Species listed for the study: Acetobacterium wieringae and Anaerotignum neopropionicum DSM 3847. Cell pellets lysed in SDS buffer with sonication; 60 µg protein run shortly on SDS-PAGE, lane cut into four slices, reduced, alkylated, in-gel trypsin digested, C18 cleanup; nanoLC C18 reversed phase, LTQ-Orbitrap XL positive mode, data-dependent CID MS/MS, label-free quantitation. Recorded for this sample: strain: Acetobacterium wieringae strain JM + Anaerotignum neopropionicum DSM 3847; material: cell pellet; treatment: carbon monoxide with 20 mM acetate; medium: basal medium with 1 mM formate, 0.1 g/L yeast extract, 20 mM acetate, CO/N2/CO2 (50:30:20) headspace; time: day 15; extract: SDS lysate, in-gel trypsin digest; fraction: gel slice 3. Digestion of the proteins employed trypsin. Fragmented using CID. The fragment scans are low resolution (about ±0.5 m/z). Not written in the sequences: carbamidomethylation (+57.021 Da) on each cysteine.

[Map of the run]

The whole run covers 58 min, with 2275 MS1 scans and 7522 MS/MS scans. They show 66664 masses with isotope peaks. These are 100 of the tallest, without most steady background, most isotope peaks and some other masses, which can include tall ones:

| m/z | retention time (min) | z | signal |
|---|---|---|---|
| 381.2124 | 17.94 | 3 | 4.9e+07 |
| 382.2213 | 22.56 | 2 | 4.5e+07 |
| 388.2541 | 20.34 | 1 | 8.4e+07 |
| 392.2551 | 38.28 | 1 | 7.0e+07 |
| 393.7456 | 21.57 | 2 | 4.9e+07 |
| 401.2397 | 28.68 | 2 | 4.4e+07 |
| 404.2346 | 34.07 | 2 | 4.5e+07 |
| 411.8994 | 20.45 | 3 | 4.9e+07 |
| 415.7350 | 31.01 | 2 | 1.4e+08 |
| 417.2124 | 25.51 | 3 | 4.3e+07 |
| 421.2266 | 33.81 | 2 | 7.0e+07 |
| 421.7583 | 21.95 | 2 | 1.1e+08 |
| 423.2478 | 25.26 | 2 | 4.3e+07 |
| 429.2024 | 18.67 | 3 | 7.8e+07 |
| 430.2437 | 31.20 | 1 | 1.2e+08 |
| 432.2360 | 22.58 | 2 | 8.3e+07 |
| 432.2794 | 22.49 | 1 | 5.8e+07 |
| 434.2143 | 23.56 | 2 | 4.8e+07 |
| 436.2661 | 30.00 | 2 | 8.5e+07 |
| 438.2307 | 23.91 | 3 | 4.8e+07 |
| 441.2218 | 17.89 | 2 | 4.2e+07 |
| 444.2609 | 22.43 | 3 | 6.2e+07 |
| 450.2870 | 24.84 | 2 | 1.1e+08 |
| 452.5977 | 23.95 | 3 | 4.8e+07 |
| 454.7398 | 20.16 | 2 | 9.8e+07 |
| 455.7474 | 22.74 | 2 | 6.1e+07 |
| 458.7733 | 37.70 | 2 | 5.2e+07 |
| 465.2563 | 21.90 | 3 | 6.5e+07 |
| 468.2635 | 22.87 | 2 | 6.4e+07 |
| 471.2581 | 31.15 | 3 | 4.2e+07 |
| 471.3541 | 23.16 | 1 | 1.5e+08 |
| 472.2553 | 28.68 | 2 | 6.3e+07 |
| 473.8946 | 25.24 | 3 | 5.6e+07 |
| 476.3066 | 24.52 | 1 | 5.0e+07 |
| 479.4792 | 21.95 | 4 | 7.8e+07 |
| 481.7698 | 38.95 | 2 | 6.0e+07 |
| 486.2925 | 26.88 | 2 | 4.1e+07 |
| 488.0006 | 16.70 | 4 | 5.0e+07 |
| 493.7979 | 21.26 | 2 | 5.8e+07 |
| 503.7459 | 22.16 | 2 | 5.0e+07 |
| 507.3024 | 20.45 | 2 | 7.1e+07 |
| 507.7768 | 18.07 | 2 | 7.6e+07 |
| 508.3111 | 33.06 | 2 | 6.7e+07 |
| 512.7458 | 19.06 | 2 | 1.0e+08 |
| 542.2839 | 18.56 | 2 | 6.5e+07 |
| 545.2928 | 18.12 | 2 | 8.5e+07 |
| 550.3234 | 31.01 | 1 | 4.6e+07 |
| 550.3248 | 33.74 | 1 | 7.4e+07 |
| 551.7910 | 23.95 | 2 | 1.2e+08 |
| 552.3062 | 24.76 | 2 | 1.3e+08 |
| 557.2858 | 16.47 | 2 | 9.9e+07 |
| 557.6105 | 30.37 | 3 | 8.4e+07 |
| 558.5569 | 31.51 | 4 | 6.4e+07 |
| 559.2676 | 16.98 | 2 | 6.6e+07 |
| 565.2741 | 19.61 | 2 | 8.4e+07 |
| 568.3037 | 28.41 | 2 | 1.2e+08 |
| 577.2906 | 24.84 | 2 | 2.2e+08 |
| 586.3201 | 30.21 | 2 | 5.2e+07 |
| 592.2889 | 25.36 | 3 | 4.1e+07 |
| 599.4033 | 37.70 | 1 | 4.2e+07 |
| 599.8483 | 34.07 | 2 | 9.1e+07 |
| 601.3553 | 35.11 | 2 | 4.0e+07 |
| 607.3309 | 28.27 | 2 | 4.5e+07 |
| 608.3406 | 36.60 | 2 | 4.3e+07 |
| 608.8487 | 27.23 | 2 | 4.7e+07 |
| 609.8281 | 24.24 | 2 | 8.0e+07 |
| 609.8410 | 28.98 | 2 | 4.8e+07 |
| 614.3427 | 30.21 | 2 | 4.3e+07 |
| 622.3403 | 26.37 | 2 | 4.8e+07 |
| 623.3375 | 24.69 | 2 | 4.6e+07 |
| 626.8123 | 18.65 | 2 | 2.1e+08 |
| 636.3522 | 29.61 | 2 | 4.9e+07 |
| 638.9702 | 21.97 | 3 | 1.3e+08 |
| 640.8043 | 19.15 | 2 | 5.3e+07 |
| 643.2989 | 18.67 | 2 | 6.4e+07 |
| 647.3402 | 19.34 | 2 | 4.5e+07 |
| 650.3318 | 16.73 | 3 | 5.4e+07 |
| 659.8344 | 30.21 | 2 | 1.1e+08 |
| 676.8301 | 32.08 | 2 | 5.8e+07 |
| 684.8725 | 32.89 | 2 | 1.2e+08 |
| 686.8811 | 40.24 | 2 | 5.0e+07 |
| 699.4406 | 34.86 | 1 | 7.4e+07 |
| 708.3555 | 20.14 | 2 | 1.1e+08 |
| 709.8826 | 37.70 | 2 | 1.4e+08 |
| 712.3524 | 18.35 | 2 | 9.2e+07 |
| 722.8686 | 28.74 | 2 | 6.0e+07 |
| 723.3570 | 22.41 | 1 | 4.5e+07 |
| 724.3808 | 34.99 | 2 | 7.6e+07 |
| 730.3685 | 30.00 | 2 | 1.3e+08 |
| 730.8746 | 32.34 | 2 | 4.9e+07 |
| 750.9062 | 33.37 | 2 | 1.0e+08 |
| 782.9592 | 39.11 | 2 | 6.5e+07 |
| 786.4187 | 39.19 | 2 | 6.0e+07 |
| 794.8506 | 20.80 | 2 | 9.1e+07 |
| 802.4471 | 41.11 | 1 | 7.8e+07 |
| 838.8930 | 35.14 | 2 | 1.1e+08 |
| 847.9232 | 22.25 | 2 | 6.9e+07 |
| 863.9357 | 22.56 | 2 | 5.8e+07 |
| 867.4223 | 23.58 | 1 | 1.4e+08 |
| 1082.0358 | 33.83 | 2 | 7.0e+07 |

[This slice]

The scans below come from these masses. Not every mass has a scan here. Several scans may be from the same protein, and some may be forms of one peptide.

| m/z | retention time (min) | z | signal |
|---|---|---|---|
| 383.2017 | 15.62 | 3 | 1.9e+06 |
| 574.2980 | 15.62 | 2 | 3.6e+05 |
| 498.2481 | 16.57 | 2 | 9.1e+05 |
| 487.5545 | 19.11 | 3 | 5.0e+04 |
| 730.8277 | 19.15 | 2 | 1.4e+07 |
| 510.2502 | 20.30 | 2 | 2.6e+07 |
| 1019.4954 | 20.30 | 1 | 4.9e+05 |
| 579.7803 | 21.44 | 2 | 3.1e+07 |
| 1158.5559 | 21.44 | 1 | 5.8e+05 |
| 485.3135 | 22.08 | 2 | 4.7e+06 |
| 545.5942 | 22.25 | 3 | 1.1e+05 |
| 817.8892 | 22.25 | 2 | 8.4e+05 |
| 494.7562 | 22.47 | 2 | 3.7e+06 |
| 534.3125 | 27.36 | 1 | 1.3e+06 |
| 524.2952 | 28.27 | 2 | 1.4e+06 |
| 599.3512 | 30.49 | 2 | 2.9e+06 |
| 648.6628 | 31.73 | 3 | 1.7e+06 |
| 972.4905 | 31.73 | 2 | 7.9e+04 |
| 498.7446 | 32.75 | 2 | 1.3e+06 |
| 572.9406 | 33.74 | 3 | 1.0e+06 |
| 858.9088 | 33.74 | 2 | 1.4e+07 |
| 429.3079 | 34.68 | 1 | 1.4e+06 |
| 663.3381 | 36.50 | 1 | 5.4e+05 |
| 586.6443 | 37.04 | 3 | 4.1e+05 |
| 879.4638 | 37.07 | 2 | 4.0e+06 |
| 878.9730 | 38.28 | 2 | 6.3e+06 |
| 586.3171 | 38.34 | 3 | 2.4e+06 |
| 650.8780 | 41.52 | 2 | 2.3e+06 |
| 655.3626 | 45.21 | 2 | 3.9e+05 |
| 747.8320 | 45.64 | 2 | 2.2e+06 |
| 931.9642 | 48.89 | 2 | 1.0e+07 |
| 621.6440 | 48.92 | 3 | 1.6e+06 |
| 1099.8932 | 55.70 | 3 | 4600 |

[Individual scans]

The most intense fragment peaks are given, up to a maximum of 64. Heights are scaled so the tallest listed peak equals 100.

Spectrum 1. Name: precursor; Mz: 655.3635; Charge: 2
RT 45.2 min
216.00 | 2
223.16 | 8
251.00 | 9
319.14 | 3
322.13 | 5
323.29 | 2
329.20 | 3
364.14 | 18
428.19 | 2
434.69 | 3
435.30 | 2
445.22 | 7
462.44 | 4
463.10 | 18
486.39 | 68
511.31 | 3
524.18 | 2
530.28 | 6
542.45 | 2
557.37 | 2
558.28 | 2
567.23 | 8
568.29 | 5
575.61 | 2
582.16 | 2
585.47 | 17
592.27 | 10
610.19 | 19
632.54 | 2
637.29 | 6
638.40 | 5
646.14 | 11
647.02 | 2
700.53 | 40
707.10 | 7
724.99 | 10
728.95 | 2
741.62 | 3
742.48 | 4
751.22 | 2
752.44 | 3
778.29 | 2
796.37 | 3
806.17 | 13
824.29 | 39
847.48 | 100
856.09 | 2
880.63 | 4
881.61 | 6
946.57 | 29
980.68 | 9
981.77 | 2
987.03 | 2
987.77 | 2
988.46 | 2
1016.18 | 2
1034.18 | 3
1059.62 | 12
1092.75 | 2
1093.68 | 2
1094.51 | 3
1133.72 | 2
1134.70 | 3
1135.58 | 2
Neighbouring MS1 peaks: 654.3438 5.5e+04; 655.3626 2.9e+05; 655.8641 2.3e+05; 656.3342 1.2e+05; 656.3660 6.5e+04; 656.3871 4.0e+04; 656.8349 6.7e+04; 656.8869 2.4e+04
Putative peptide: SYLVFDVPLTR
ID confidence: high
Protein: Imidazoleglycerol-phosphate dehydratase (hisB, A0A1F2PHV4, Acetobacterium wieringae)
Annotation: a2 = 223.16 | b2 = 251.00 | b3 = 364.14 | b4-H2O = 445.22 | b4 = 463.10 | y4 = 486.39 | y9^2+ = 530.28 | y5-H2O = 567.23 | y5 = 585.47 | b5-H2O = 592.27 | b5 = 610.19 | p-H2O^2+ = 646.14 | y6 = 700.53 | a7 = 796.37 | b7 = 824.29 | y7 = 847.48 | y8 = 946.57 | y9 = 1059.62

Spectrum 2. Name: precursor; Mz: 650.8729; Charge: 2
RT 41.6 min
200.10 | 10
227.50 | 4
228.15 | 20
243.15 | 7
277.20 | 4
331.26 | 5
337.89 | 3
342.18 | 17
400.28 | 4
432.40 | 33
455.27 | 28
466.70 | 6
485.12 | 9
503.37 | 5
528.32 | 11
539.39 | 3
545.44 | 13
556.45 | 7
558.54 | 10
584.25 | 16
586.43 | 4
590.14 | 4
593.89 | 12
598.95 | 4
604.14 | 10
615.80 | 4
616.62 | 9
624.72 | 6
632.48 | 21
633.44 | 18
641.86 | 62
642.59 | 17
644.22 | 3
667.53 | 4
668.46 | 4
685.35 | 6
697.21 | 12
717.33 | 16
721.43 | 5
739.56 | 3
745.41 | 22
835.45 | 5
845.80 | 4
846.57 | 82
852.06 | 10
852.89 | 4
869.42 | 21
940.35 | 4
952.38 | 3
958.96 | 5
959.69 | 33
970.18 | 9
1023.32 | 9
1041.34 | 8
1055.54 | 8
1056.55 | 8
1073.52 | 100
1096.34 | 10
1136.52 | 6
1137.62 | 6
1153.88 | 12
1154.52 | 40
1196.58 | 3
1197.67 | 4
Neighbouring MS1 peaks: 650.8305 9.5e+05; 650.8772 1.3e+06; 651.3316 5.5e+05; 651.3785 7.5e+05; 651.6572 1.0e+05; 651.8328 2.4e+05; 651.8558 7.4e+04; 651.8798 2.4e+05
Putative peptide: NLNLTEAITAIK
ID confidence: fairly high
Protein: Bifunctional folate synthesis protein (folK, A0ABY6HBX2, Acetobacterium wieringae)
Annotation: a2 = 200.10 | b2 = 228.15 | y2-NH3 = 243.15 | y3 = 331.26 | b3 = 342.18 | y4 = 432.40 | b4 = 455.27 | a5 or y5-NH3 = 528.32 | b5-NH3 = 539.39 | y5 = 545.44 | b5 = 556.45 | y11^2+ = 593.89 | y6 = 616.62 | p-H2O^2+ = 641.86 | b6-H2O = 667.53 | b6-NH3 = 668.46 | b6 = 685.35 | y7 = 745.41 | y8 = 846.57 | b8 = 869.42 | b9-H2O = 952.38 | y9 = 959.69 | b10 = 1041.34 | y10-H2O = 1055.54 | y10-NH3 = 1056.55 | y10 = 1073.52 | b11-H2O = 1136.52 | b11 = 1154.52

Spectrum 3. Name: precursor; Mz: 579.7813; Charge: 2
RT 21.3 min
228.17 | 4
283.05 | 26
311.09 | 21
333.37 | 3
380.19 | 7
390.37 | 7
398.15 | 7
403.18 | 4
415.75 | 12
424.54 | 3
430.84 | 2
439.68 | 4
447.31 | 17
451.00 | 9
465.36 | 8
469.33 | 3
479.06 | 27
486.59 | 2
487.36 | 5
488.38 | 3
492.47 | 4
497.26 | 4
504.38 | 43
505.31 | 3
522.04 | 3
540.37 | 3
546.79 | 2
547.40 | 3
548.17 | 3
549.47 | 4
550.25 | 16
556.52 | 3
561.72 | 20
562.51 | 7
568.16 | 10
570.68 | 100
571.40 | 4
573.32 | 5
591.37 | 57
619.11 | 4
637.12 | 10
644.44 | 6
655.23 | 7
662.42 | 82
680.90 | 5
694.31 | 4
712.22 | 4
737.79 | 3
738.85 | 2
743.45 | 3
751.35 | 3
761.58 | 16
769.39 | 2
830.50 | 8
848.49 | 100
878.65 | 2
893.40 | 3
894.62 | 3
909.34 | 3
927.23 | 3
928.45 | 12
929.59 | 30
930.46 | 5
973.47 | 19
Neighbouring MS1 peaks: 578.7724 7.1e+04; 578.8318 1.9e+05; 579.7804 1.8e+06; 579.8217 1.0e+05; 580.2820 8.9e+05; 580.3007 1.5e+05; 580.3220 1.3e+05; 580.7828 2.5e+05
Putative peptide: YFSVASGGGTGR
ID confidence: high
Protein: GGGtGRT protein (ACWI_02130, A0A1F2PNP9, Acetobacterium wieringae)
Annotation: a2 = 283.05 | b2 = 311.09 | y3 = 333.37 | b3-H2O = 380.19 | y4 = 390.37 | b3 = 398.15 | y10-H2O^2+ = 415.75 | y5 = 447.31 | a4 = 469.33 | y6-NH3 = 487.36 | b4 = 497.26 | y6 = 504.38 | y6 M+1 = 505.31 | a5 = 540.37 | b5-H2O = 550.25 | b5 = 568.16 | p-H2O^2+ = 570.68 | y7-H2O = 573.32 | y7 = 591.37 | y8-H2O = 644.44 | y8 = 662.42 | b7-H2O = 694.31 | y9-H2O = 743.45 | b8-H2O = 751.35 | y9 = 761.58 | b8 = 769.39 | y10-H2O = 830.50 | y10 = 848.49

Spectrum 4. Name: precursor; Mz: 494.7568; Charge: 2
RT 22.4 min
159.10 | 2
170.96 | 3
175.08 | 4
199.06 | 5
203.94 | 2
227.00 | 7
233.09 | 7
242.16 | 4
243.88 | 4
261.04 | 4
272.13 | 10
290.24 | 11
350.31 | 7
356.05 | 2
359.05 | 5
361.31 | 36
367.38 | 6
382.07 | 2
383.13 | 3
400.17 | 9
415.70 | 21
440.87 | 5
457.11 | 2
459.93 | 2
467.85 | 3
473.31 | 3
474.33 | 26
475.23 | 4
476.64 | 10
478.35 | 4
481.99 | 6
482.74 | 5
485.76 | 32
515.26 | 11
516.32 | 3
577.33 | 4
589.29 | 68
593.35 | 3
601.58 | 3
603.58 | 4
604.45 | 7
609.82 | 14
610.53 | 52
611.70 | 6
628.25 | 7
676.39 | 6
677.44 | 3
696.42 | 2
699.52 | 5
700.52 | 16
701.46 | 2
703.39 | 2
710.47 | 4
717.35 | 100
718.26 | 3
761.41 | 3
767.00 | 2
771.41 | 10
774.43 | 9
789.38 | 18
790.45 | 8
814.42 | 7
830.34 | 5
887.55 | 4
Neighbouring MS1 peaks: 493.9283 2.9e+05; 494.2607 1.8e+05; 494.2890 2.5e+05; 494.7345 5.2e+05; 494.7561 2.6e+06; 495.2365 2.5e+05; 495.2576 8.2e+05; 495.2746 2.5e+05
Putative peptide: TGIQDIADR
ID confidence: high
Protein: Putative HTH-type transcriptional regulator YttP (yttP_1, A0A1F2PFI0, Acetobacterium wieringae)
Annotation: b2 = 159.10 | y1 = 175.08 | b3 = 272.13 | y2 = 290.24 | y3 = 361.31 | b4-NH3 = 383.13 | b4 = 400.17 | y7^2+ = 415.70 | y4 = 474.33 | y4 M+1 = 475.23 | p-H2O^2+ = 485.76 | b5 = 515.26 | b5 M+1 = 516.32 | y5 = 589.29 | b6 = 628.25 | y6 = 717.35 | y6 M+1 = 718.26 | b8 = 814.42 | y8 = 887.55

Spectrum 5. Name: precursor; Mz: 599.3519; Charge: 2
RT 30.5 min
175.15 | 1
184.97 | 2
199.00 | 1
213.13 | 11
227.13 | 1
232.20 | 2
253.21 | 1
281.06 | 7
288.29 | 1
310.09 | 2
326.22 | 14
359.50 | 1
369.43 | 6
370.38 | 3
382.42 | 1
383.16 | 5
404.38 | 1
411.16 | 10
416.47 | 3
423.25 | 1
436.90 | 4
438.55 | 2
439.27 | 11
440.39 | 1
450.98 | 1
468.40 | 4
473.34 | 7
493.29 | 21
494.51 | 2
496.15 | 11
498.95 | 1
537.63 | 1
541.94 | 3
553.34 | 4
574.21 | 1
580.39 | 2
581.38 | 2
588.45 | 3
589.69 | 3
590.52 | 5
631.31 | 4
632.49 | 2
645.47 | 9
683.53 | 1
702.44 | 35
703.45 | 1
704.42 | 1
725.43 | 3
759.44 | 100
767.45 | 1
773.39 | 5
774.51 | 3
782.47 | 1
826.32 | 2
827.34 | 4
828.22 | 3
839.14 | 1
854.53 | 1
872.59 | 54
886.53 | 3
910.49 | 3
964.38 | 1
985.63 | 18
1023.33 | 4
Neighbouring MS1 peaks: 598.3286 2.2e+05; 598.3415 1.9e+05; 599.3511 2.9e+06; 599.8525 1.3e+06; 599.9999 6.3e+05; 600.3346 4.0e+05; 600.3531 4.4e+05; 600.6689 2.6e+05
Putative peptide: VLIIGGGDGGAIR
ID confidence: high
Protein: Polyamine aminopropyltransferase (speE, A0ABY6HD74, Acetobacterium wieringae)
Annotation: b2 = 213.13 | b3 = 326.22 | a4 = 411.16 | y4 = 416.47 | y10^2+ = 436.90 | b4 = 439.27 | b4 M+1 = 440.39 | a5 = 468.40 | y5 = 473.34 | y11^2+ = 493.29 | b5 = 496.15 | b6 = 553.34 | y6 = 588.45 | p-H2O^2+ = 590.52 | y7 = 645.47 | y8 = 702.44 | y8 M+1 = 703.45 | b8 = 725.43 | y9 = 759.44 | y10 = 872.59 | b11 = 910.49 | y11 = 985.63

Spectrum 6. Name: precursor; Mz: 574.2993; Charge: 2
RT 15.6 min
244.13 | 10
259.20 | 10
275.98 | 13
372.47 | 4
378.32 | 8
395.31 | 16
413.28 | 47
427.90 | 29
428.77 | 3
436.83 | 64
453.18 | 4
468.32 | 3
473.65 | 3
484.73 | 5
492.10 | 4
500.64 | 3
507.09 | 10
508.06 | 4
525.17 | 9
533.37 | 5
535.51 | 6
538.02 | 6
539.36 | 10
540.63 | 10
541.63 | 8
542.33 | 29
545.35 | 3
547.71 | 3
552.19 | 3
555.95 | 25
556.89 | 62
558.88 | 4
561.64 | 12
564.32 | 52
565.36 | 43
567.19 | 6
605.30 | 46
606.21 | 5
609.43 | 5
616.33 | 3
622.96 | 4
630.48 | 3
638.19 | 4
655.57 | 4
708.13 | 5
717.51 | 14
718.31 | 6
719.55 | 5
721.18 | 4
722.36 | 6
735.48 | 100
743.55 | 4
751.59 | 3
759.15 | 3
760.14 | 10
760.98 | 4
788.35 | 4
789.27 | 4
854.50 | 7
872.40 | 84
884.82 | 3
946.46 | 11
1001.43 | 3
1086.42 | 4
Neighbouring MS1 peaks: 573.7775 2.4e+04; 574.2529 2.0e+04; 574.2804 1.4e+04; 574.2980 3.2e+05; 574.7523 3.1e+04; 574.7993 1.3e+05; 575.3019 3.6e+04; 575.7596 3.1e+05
Putative peptide: FQHPVAGTYK
ID confidence: high
Protein: GGGtGRT protein (ACWI_02130, A0A1F2PNP9, Acetobacterium wieringae)
Annotation: b2-NH3 = 259.20 | b3-H2O = 395.31 | b3 = 413.28 | y8-H2O^2+ = 427.90 | y8^2+ = 436.83 | y4 = 468.32 | y5 = 539.36 | b5 = 609.43 | y7-H2O = 717.51 | y7 = 735.48 | y8-H2O = 854.50 | y8 = 872.40 | b9 = 1001.43

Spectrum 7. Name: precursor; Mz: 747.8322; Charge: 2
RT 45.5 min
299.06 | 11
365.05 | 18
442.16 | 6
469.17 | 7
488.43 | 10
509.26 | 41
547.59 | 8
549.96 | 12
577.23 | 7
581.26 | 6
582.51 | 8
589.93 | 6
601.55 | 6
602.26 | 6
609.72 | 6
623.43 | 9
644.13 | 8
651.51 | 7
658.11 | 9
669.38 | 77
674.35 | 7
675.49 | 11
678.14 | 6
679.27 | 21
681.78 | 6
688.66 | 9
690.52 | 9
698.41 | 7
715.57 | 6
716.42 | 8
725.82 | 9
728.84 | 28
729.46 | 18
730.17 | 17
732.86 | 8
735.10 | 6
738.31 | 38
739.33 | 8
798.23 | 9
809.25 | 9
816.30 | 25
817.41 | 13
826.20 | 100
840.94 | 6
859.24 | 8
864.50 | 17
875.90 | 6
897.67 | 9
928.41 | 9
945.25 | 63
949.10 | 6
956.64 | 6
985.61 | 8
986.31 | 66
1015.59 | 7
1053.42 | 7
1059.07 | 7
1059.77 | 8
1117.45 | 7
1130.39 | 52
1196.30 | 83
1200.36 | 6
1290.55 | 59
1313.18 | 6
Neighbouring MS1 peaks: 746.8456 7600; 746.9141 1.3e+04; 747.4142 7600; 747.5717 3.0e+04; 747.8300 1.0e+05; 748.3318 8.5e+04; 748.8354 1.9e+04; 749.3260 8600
Putative peptide: GIQPICFENACW
ID confidence: high
Protein: GGGtGRT protein (ACWI_02130, A0A1F2PNP9, Acetobacterium wieringae)
Annotation: b3 = 299.06 | y2 = 365.05 | b5 = 509.26 | y4 = 549.96 | b6 = 669.38 | y5 = 679.27 | b7-H2O = 798.23 | y6-NH3 = 809.25 | b7 = 816.30 | b7 M+1 = 817.41 | y6 = 826.20 | b8-NH3 = 928.41 | b8 = 945.25 | y7 = 986.31 | b10 = 1130.39 | y9 = 1196.30 | b11 = 1290.55

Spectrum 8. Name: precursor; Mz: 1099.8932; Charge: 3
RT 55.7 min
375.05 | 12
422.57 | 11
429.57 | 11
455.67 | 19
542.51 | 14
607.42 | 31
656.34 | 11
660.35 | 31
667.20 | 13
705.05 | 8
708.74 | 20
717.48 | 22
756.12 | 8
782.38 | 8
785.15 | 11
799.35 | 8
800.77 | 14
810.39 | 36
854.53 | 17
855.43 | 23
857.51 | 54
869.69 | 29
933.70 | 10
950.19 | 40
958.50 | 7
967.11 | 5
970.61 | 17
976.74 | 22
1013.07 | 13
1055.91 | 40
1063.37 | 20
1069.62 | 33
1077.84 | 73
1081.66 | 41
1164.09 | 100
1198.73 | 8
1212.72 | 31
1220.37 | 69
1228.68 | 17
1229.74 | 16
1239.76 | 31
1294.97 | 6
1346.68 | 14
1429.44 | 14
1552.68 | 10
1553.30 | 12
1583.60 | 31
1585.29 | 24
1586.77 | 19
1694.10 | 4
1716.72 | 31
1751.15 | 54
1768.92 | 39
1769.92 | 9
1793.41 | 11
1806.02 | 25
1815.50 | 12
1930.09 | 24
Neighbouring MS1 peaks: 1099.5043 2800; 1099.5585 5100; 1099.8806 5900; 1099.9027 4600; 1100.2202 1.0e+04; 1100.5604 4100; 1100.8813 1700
Putative peptide: unassigned

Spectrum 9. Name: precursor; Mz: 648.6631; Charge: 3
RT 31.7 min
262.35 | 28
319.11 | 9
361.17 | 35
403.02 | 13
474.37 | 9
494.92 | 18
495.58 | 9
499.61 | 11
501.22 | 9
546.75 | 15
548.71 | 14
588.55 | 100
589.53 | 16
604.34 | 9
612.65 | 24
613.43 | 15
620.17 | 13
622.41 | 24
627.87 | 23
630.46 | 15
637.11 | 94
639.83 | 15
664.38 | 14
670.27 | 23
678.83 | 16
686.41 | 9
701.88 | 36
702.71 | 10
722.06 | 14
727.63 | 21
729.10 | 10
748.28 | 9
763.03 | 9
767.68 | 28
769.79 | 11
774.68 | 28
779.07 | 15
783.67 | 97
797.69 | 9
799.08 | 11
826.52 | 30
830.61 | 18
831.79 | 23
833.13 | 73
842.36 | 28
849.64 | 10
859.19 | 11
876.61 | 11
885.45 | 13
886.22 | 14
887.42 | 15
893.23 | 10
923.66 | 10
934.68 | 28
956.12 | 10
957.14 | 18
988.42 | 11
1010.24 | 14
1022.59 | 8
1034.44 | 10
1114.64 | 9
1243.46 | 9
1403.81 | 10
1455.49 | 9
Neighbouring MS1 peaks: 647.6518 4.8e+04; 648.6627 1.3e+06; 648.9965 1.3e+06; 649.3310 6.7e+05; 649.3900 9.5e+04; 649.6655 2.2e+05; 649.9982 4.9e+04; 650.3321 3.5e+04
Putative peptide: VKTDYDYATGELNIVSR
ID confidence: high
Protein: GGGtGRT protein (ACWI_02130, A0A1F2PNP9, Acetobacterium wieringae)
Annotation: y2 = 262.35 | y4 = 474.37 | y9^2+ = 494.92 | y5 = 588.55 | y5 M+1 = 589.53 | b11^2+ = 622.41 | b14-H2O^2+ = 783.67 | y7 = 830.61 | b15-H2O^2+ = 833.13 | b15^2+ = 842.36 | y15^2+ = 859.19 | b16-H2O^2+ = 876.61 | b7 or b16^2+ = 885.45 | b10 = 1114.64

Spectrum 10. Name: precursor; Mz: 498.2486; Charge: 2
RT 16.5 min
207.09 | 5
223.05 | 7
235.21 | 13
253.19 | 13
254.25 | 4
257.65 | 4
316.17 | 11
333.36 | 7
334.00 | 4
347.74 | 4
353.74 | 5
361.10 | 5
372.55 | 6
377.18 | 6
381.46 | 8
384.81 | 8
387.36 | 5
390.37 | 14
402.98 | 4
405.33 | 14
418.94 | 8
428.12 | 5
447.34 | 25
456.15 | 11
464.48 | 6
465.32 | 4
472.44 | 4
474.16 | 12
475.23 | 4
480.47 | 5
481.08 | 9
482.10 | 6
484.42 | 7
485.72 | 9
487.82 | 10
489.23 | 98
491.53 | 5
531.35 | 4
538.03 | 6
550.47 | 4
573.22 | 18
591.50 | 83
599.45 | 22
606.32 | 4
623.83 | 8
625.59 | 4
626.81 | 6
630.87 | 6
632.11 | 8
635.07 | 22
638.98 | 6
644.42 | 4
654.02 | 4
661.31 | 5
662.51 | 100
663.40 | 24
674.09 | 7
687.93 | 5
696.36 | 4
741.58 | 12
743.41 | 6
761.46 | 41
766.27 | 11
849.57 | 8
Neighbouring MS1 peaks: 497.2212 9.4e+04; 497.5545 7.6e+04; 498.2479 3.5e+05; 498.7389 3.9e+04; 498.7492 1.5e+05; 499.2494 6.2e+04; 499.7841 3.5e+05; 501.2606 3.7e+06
Relative to scan 3, this peptide measures about 163.07 Da lighter. Shared peaks include that scan's y3, y4, y5, y7, y8 and y9. Moved by the same mass: that scan's b3 to 235.21 (b2 here), b5 to 405.33 (b4 here), b8 to 606.32 (b7 here).
Putative peptide: FSVASGGGTGR
ID confidence: high
Protein: GGGtGRT protein (ACWI_02130, A0A1F2PNP9, Acetobacterium wieringae)
Annotation: b2 = 235.21 | b3-H2O or y3-NH3 = 316.17 | y3 = 333.36 | y9^2+ = 381.46 | b4-H2O = 387.36 | y4 = 390.37 | b4 = 405.33 | y5 = 447.34 | p-H2O^2+ = 489.23 | b6-H2O = 531.35 | y7 = 591.50 | b7 = 606.32 | y8-H2O = 644.42 | y8 = 662.51 | y9-H2O = 743.41 | y9 = 761.46

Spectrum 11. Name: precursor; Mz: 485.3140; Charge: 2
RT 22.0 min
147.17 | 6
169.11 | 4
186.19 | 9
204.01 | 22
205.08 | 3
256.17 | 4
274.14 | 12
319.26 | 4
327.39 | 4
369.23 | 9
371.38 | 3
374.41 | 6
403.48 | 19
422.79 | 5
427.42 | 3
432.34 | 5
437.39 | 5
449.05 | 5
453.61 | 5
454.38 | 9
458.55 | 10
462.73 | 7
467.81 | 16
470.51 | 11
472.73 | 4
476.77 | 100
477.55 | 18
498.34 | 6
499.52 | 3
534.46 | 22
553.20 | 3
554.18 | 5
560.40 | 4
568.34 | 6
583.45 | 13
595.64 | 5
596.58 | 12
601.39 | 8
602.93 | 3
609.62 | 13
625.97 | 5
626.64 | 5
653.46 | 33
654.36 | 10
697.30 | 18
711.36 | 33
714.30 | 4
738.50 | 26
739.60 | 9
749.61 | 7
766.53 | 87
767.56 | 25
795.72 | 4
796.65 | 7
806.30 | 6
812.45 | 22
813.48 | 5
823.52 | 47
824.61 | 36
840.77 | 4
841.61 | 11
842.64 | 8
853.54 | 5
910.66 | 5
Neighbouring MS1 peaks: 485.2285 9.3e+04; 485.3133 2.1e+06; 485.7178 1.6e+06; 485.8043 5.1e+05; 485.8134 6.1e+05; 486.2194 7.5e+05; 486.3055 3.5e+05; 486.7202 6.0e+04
Putative peptide: RVILNGLGK
ID confidence: high
Protein: GGGtGRT protein (ACWI_02130, A0A1F2PNP9, Acetobacterium wieringae)
Annotation: y1 = 147.17 | y2-H2O = 186.19 | y2 = 204.01 | b2 = 256.17 | b3 = 369.23 | y4 = 374.41 | a4 = 454.38 | p-H2O^2+ = 476.77 | y6 = 601.39 | b6 = 653.46 | b6 M+1 = 654.36 | a7 = 738.50 | b7 = 766.53 | b7 M+1 = 767.56 | b8 = 823.52

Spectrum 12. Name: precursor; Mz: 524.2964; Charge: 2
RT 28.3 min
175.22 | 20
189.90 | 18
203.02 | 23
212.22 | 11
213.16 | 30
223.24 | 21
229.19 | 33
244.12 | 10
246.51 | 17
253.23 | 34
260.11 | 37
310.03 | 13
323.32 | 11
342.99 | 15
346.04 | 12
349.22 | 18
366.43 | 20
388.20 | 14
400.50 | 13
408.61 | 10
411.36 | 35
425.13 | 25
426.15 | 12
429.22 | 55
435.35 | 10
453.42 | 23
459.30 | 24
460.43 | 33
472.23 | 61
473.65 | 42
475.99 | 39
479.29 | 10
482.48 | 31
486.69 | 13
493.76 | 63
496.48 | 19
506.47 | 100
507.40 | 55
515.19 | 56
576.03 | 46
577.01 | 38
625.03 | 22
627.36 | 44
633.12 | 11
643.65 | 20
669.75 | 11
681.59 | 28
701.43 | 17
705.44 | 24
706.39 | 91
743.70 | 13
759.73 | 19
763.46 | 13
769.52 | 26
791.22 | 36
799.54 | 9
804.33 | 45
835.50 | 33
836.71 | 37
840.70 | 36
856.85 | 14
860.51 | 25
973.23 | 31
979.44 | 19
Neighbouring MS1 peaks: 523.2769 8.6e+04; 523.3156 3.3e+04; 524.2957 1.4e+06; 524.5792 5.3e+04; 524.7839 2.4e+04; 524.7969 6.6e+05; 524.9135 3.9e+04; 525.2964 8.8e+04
Putative peptide: IVESFPISR
ID confidence: fairly high
Protein: Polyamine aminopropyltransferase (speE, A0ABY6HD74, Acetobacterium wieringae)
Annotation: y1 = 175.22 | b2 = 213.16 | y2-H2O = 244.12 | b4 = 429.22 | y4 = 472.23 | p-H2O^2+ = 515.19 | y6 = 706.39 | y7 = 835.50

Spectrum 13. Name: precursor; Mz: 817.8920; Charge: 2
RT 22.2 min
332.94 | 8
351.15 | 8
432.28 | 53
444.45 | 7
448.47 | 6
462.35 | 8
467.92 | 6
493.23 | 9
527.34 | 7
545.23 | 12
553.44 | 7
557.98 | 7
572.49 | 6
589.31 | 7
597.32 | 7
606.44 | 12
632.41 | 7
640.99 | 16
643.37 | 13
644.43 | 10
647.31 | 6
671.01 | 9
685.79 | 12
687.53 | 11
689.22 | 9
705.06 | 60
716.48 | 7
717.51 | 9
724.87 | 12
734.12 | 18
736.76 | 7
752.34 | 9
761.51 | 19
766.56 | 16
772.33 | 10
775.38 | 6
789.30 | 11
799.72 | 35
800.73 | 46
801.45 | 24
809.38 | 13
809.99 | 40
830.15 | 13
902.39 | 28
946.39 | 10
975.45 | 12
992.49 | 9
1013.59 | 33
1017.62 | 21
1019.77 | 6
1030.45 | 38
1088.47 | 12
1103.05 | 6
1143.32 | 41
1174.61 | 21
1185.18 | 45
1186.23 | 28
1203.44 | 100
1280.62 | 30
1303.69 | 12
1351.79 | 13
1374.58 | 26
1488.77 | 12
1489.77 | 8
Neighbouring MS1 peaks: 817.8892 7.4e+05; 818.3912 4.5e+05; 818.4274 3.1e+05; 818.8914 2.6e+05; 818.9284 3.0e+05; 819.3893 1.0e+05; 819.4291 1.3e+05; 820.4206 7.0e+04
Putative peptide: DACSIAAGNTEIPSTK
ID confidence: high
Protein: Imidazoleglycerol-phosphate dehydratase (hisB, A0A1F2PHV4, Acetobacterium wieringae)
Annotation: y4 = 432.28 | y5-H2O = 527.34 | y5 = 545.23 | b7 = 689.22 | y14^2+ = 724.87 | y7 = 775.38 | y9 = 946.39 | y10 = 1017.62 | y11 = 1088.47 | b12 = 1203.44 | b15 = 1488.77 | b15 M+1 = 1489.77

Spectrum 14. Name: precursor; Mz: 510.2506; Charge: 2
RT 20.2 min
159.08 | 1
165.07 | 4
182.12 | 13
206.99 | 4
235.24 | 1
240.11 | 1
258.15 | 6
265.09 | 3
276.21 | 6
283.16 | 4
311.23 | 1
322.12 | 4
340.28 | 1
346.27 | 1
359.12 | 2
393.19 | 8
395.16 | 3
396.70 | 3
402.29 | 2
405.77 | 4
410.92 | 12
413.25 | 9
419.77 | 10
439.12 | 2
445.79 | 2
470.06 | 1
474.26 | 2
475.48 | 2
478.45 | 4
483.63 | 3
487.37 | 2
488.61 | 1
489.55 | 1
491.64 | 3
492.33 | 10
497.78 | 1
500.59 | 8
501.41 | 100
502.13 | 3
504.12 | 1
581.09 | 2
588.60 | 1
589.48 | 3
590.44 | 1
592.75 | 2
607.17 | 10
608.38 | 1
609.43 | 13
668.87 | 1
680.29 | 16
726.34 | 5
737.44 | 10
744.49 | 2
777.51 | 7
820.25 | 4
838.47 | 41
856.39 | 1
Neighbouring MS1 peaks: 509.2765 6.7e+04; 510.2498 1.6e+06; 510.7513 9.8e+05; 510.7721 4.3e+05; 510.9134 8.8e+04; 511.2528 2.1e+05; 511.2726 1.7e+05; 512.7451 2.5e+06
Against scan 6, the neutral mass is about 128.10 Da lighter. Recurring here: that scan's b3 and b5. Moved by the same mass: that scan's y7 to 607.17 (y6 here), y8 to 744.49 (y7 here).
Putative peptide: FQHPVAGTY
ID confidence: high
Protein: GGGtGRT protein (ACWI_02130, A0A1F2PNP9, Acetobacterium wieringae)
Annotation: y1-NH3 = 165.07 | y1 = 182.12 | b2-H2O = 258.15 | y2-H2O = 265.09 | b2 = 276.21 | y2 = 283.16 | y3-H2O = 322.12 | y4-H2O = 393.19 | b3-H2O = 395.16 | b8-H2O^2+ = 410.92 | b3 = 413.25 | b8^2+ = 419.77 | y5-H2O or b4-H2O = 492.33 | p-H2O^2+ = 501.41 | y6-H2O = 589.48 | y6-H2O M+1 = 590.44 | y6 = 607.17 | b5 = 609.43 | b6 = 680.29 | y7-H2O = 726.34 | b7 = 737.44 | y7 = 744.49 | b8 = 838.47

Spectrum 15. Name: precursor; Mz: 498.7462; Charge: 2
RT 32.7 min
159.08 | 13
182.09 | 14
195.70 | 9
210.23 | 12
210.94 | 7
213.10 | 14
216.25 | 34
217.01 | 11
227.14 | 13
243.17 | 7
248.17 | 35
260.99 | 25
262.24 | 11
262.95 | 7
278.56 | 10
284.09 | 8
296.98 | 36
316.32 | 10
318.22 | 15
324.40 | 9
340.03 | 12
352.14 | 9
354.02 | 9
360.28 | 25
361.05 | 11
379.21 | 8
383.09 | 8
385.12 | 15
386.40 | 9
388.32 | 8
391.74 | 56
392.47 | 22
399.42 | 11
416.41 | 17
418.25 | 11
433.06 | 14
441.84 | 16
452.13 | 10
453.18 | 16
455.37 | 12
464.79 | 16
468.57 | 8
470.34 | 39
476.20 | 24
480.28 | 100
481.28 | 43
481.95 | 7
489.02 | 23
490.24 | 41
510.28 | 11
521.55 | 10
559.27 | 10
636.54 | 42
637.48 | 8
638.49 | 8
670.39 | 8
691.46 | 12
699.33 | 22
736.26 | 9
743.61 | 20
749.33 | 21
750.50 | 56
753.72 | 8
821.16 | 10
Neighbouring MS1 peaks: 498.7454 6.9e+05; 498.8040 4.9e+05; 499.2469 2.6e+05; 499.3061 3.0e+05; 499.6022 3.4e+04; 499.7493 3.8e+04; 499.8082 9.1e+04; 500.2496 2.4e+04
Putative peptide: SCLDFLNK
ID confidence: fairly high
Protein: Putative HTH-type transcriptional regulator YttP (yttP_1, A0A1F2PFI0, Acetobacterium wieringae)
Annotation: y2-H2O = 243.17 | b2 = 248.17 | y7^2+ = 455.37 | b4 = 476.20 | y5 = 636.54 | y5 M+1 = 637.48 | b6 = 736.26 | y6 = 749.33

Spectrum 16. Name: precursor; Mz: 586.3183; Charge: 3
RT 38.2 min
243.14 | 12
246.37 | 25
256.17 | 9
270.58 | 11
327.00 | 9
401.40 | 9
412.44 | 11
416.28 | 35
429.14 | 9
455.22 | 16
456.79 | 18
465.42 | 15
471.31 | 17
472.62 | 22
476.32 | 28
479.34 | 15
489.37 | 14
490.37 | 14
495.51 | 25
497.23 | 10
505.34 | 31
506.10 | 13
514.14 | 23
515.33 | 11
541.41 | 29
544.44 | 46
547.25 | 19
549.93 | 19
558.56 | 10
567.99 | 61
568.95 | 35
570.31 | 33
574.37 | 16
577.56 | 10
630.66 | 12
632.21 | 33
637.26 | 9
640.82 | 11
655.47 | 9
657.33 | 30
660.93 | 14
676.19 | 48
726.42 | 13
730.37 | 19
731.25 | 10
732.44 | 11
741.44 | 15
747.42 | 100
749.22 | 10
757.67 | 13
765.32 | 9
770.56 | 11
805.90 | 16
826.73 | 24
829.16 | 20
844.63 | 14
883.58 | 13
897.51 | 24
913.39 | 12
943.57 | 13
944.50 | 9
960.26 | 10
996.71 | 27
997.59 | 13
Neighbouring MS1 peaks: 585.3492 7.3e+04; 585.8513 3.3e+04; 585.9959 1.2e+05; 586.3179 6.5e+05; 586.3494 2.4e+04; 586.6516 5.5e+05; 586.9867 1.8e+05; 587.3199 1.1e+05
Putative peptide: IEEVLAANGIASLEEAK
ID confidence: high
Protein: GGGtGRT protein (ACWI_02130, A0A1F2PNP9, Acetobacterium wieringae)
Annotation: b2 = 243.14 | b4 = 471.31 | y4 = 476.32 | b11^2+ = 541.41 | b6 = 655.47 | y6 = 676.19 | b7 = 726.42 | y7-NH3 = 730.37 | y7-NH3 M+1 = 731.25 | y7 = 747.42 | b15^2+ = 770.56 | b16^2+ = 805.90 | b9 = 897.51

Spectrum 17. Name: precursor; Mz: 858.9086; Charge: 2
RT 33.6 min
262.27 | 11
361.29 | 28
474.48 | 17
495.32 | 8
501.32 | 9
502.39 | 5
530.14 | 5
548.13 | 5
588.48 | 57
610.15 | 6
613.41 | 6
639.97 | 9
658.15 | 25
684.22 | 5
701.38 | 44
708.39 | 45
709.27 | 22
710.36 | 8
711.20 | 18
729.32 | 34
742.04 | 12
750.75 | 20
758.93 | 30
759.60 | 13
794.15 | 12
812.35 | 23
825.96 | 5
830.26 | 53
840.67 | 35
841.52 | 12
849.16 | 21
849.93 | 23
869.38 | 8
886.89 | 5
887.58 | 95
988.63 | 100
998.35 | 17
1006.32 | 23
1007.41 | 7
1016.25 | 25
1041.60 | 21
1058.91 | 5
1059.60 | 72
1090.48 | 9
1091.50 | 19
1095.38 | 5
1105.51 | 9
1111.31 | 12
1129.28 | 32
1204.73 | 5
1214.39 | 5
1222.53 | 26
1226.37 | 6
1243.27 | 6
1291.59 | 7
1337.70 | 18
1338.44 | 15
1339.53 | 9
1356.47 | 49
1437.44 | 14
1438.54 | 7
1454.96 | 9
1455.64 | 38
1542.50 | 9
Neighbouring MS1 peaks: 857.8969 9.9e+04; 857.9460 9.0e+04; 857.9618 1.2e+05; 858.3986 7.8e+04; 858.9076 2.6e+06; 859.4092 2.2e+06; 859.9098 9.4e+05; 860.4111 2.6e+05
Relative to scan 9, this peptide measures about 227.16 Da lighter. Shared peaks include scan 9's y2, y4 and y5.
Putative peptide: TDYDYATGELNIVSR
ID confidence: high
Protein: GGGtGRT protein (ACWI_02130, A0A1F2PNP9, Acetobacterium wieringae)
Annotation: y2 = 262.27 | y3 = 361.29 | y4 = 474.48 | b4 = 495.32 | y10^2+ = 530.14 | y5 = 588.48 | b5 = 658.15 | y6-NH3 = 684.22 | y6 = 701.38 | b6-H2O = 711.20 | b6 = 729.32 | y13-H2O^2+ = 742.04 | y13^2+ = 750.75 | b7-H2O or y7-H2O = 812.35 | b7 or y7 = 830.26 | p-H2O^2+ = 849.93 | y8 = 887.58 | y9 = 988.63 | b9-H2O = 998.35 | b9 = 1016.25 | y10-H2O = 1041.60 | y10 = 1059.60 | b10-H2O = 1111.31 | b10 = 1129.28 | y11-H2O = 1204.73 | y11 = 1222.53 | b11-NH3 = 1226.37 | b11 = 1243.27 | y12 = 1337.70 | b12-H2O = 1338.44 | b12 = 1356.47 | b13 = 1455.64 | b14 = 1542.50

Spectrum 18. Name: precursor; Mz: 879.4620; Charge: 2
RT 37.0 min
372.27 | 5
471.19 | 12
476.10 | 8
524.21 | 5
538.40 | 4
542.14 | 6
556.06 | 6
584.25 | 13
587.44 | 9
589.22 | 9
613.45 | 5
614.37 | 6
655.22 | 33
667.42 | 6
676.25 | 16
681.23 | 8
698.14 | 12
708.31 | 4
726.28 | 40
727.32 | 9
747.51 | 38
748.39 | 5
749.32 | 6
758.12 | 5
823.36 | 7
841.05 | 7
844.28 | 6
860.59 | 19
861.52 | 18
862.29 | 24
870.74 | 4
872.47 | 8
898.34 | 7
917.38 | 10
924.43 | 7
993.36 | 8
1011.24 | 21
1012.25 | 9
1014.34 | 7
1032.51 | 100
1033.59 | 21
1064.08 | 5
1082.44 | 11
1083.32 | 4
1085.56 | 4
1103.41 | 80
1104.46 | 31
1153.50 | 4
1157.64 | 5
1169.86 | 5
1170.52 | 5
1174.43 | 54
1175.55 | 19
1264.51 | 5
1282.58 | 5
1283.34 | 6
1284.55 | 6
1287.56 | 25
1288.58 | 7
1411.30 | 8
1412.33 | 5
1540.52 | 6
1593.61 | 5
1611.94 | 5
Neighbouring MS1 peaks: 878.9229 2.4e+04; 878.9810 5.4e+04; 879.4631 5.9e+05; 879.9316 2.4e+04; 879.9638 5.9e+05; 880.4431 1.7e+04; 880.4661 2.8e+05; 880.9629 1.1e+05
Compared with scan 16, this peptide measures about 0.98 Da heavier. Recurring here: scan 16's b4, b6, b7, y4, y6 and y7.
Putative peptide: IEEVLAAN[Deamidated]GIASLEEAK
ID confidence: high
Protein: GGGtGRT protein (ACWI_02130, A0A1F2PNP9, Acetobacterium wieringae)
Annotation: b4 = 471.19 | y4 = 476.10 | b5 = 584.25 | y5 = 589.22 | b6 = 655.22 | y6 = 676.25 | b7-H2O = 708.31 | b7 = 726.28 | b7 M+1 = 727.32 | y7 = 747.51 | y7 M+1 = 748.39 | y15-H2O^2+ = 749.32 | b8-H2O = 823.36 | b9 = 898.34 | y9 = 917.38 | b10-H2O = 993.36 | y10-H2O = 1014.34 | y10 = 1032.51 | y10 M+1 = 1033.59 | b11 = 1082.44 | b11 M+1 = 1083.32 | y11-H2O = 1085.56 | y11 = 1103.41 | y11 M+1 = 1104.46 | y12 = 1174.43 | y12 M+1 = 1175.55 | b13-H2O = 1264.51 | b13 = 1282.58 | y13 = 1287.56 | y13 M+1 = 1288.58 | b15 = 1540.52 | b16-H2O = 1593.61

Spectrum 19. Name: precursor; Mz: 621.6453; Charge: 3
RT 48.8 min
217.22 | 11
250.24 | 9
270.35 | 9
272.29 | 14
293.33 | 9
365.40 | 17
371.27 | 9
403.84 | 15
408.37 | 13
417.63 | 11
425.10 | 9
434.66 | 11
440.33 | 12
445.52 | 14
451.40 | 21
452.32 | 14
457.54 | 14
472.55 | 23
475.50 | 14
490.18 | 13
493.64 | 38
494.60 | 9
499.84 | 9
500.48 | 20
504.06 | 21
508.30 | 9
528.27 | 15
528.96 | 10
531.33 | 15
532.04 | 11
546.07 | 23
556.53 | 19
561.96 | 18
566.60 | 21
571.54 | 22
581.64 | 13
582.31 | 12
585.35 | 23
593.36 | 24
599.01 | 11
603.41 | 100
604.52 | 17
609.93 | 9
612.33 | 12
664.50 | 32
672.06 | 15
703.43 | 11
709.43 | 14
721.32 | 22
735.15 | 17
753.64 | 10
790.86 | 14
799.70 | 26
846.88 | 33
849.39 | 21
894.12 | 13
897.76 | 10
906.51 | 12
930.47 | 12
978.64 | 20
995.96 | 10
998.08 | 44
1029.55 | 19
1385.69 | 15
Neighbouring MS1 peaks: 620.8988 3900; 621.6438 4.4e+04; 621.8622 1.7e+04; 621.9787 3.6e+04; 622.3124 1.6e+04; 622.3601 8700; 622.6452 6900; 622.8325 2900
Putative peptide: GITNAADASEVIGEGLQAF
ID confidence: fairly high
Protein: GGGtGRT protein (ACWI_02130, A0A1F2PNP9, Acetobacterium wieringae)
Annotation: b3 = 272.29 | y3 = 365.40 | b5-NH3 = 440.33 | b6 = 528.27 | y6 = 664.50 | y7-H2O = 703.43 | y7 = 721.32 | b18^2+ = 849.39 | b10 = 930.47 | b11 = 1029.55 | b15 = 1385.69

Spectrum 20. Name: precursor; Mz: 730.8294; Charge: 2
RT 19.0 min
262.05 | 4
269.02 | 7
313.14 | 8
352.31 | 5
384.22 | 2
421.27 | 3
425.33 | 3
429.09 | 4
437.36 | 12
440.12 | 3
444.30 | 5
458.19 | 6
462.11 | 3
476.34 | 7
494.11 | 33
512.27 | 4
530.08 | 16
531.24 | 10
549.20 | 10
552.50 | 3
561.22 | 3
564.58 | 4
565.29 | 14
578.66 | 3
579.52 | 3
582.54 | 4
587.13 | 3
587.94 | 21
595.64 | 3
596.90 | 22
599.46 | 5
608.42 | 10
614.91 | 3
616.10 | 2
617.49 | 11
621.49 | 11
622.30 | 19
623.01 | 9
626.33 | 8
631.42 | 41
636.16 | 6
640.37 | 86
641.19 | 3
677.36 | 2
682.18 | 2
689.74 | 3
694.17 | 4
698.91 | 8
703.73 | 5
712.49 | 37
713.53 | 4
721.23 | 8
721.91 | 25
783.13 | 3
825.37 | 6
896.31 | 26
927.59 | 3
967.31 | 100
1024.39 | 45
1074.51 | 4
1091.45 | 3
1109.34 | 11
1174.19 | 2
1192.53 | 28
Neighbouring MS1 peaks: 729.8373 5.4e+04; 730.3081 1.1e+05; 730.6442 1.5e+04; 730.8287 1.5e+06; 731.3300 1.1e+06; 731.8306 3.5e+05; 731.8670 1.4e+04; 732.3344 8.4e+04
Putative peptide: TLHPDNM[Oxidation]AAGPASY
ID confidence: high
Protein: GGGtGRT protein (ACWI_02130, A0A1F2PNP9, Acetobacterium wieringae)
Annotation: y2 = 269.02 | b3 = 352.31 | a4 = 421.27 | y4 = 437.36 | y5 = 494.11 | y6 = 565.29 | b12^2+ = 596.90 | b13-H2O^2+ = 631.42 | y7 = 636.16 | b13^2+ = 640.37 | p-H2O^2+ = 721.91 | y8 = 783.13 | b7 = 825.37 | b8 = 896.31 | b9 = 967.31 | b10 = 1024.39 | y11-H2O = 1091.45 | y11 = 1109.34 | b12 = 1192.53

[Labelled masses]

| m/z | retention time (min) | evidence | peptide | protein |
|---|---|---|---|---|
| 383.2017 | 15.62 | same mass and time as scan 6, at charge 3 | FQHPVAGTYK | GGGtGRT protein (A0A1F2PNP9) |
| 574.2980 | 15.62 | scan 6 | FQHPVAGTYK | GGGtGRT protein (A0A1F2PNP9) |
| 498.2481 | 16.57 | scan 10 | FSVASGGGTGR | GGGtGRT protein (A0A1F2PNP9) |
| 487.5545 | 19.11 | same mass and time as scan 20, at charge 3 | TLHPDNM[Oxidation]AAGPASY | GGGtGRT protein (A0A1F2PNP9) |
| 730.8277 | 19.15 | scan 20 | TLHPDNM[Oxidation]AAGPASY | GGGtGRT protein (A0A1F2PNP9) |
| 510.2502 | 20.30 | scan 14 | FQHPVAGTY | GGGtGRT protein (A0A1F2PNP9) |
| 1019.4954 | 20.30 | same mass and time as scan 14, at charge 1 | FQHPVAGTY | GGGtGRT protein (A0A1F2PNP9) |
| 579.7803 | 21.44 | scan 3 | YFSVASGGGTGR | GGGtGRT protein (A0A1F2PNP9) |
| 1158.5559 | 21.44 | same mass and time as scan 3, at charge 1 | YFSVASGGGTGR | GGGtGRT protein (A0A1F2PNP9) |
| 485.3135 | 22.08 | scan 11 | RVILNGLGK | GGGtGRT protein (A0A1F2PNP9) |
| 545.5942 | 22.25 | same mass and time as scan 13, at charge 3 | DACSIAAGNTEIPSTK | hisB |
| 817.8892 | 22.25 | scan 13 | DACSIAAGNTEIPSTK | hisB |
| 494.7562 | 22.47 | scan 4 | TGIQDIADR | Putative HTH-type transcriptional regulator YttP (A0A1F2PFI0) |
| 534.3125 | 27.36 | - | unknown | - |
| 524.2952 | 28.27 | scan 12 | IVESFPISR | speE |
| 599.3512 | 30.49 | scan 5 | VLIIGGGDGGAIR | speE |
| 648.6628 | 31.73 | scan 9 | VKTDYDYATGELNIVSR | GGGtGRT protein (A0A1F2PNP9) |
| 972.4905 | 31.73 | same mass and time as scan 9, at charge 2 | VKTDYDYATGELNIVSR | GGGtGRT protein (A0A1F2PNP9) |
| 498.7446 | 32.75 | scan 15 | SCLDFLNK | Putative HTH-type transcriptional regulator YttP (A0A1F2PFI0) |
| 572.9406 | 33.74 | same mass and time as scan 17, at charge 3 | TDYDYATGELNIVSR | GGGtGRT protein (A0A1F2PNP9) |
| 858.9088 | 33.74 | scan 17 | TDYDYATGELNIVSR | GGGtGRT protein (A0A1F2PNP9) |
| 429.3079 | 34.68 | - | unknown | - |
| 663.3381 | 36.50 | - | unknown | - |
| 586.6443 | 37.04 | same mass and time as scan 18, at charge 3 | IEEVLAAN[Deamidated]GIASLEEAK | GGGtGRT protein (A0A1F2PNP9) |
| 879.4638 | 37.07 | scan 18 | IEEVLAAN[Deamidated]GIASLEEAK | GGGtGRT protein (A0A1F2PNP9) |
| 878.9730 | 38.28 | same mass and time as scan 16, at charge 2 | IEEVLAANGIASLEEAK | GGGtGRT protein (A0A1F2PNP9) |
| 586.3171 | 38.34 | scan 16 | IEEVLAANGIASLEEAK | GGGtGRT protein (A0A1F2PNP9) |
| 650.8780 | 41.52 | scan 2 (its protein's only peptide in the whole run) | NLNLTEAITAIK | folK (rests on one peptide) |
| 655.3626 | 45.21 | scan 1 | SYLVFDVPLTR | hisB |
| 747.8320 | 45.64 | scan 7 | GIQPICFENACW | GGGtGRT protein (A0A1F2PNP9) |
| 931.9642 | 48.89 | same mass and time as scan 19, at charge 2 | GITNAADASEVIGEGLQAF | GGGtGRT protein (A0A1F2PNP9) |
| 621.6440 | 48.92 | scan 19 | GITNAADASEVIGEGLQAF | GGGtGRT protein (A0A1F2PNP9) |
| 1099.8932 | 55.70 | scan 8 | unknown | - |

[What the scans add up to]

- Scans 1 and 13: 2 peptides of Imidazoleglycerol-phosphate dehydratase (hisB, A0A1F2PHV4, Acetobacterium wieringae). These scans cover residues 113-123 and 176-191 of its 195 residues.
- Scans 3, 6, 7, 9, 10, 11, 14, 16, 17, 18, 19 and 20: 11 peptides of GGGtGRT protein (ACWI_02130, A0A1F2PNP9, Acetobacterium wieringae). These scans cover residues 14-30, 46-57, 70-88, 150-158, 173-189, 234-243 and 253-278 of its 332 residues.
- Scans 4 and 15: 2 peptides of Putative HTH-type transcriptional regulator YttP (yttP_1, A0A1F2PFI0, Acetobacterium wieringae). These scans cover residues 30-38 and 129-136 of its 215 residues.
- Scans 5 and 12: 2 peptides of Polyamine aminopropyltransferase (speE, A0ABY6HD74, Acetobacterium wieringae). These scans cover residues 79-91 and 208-216 of its 283 residues.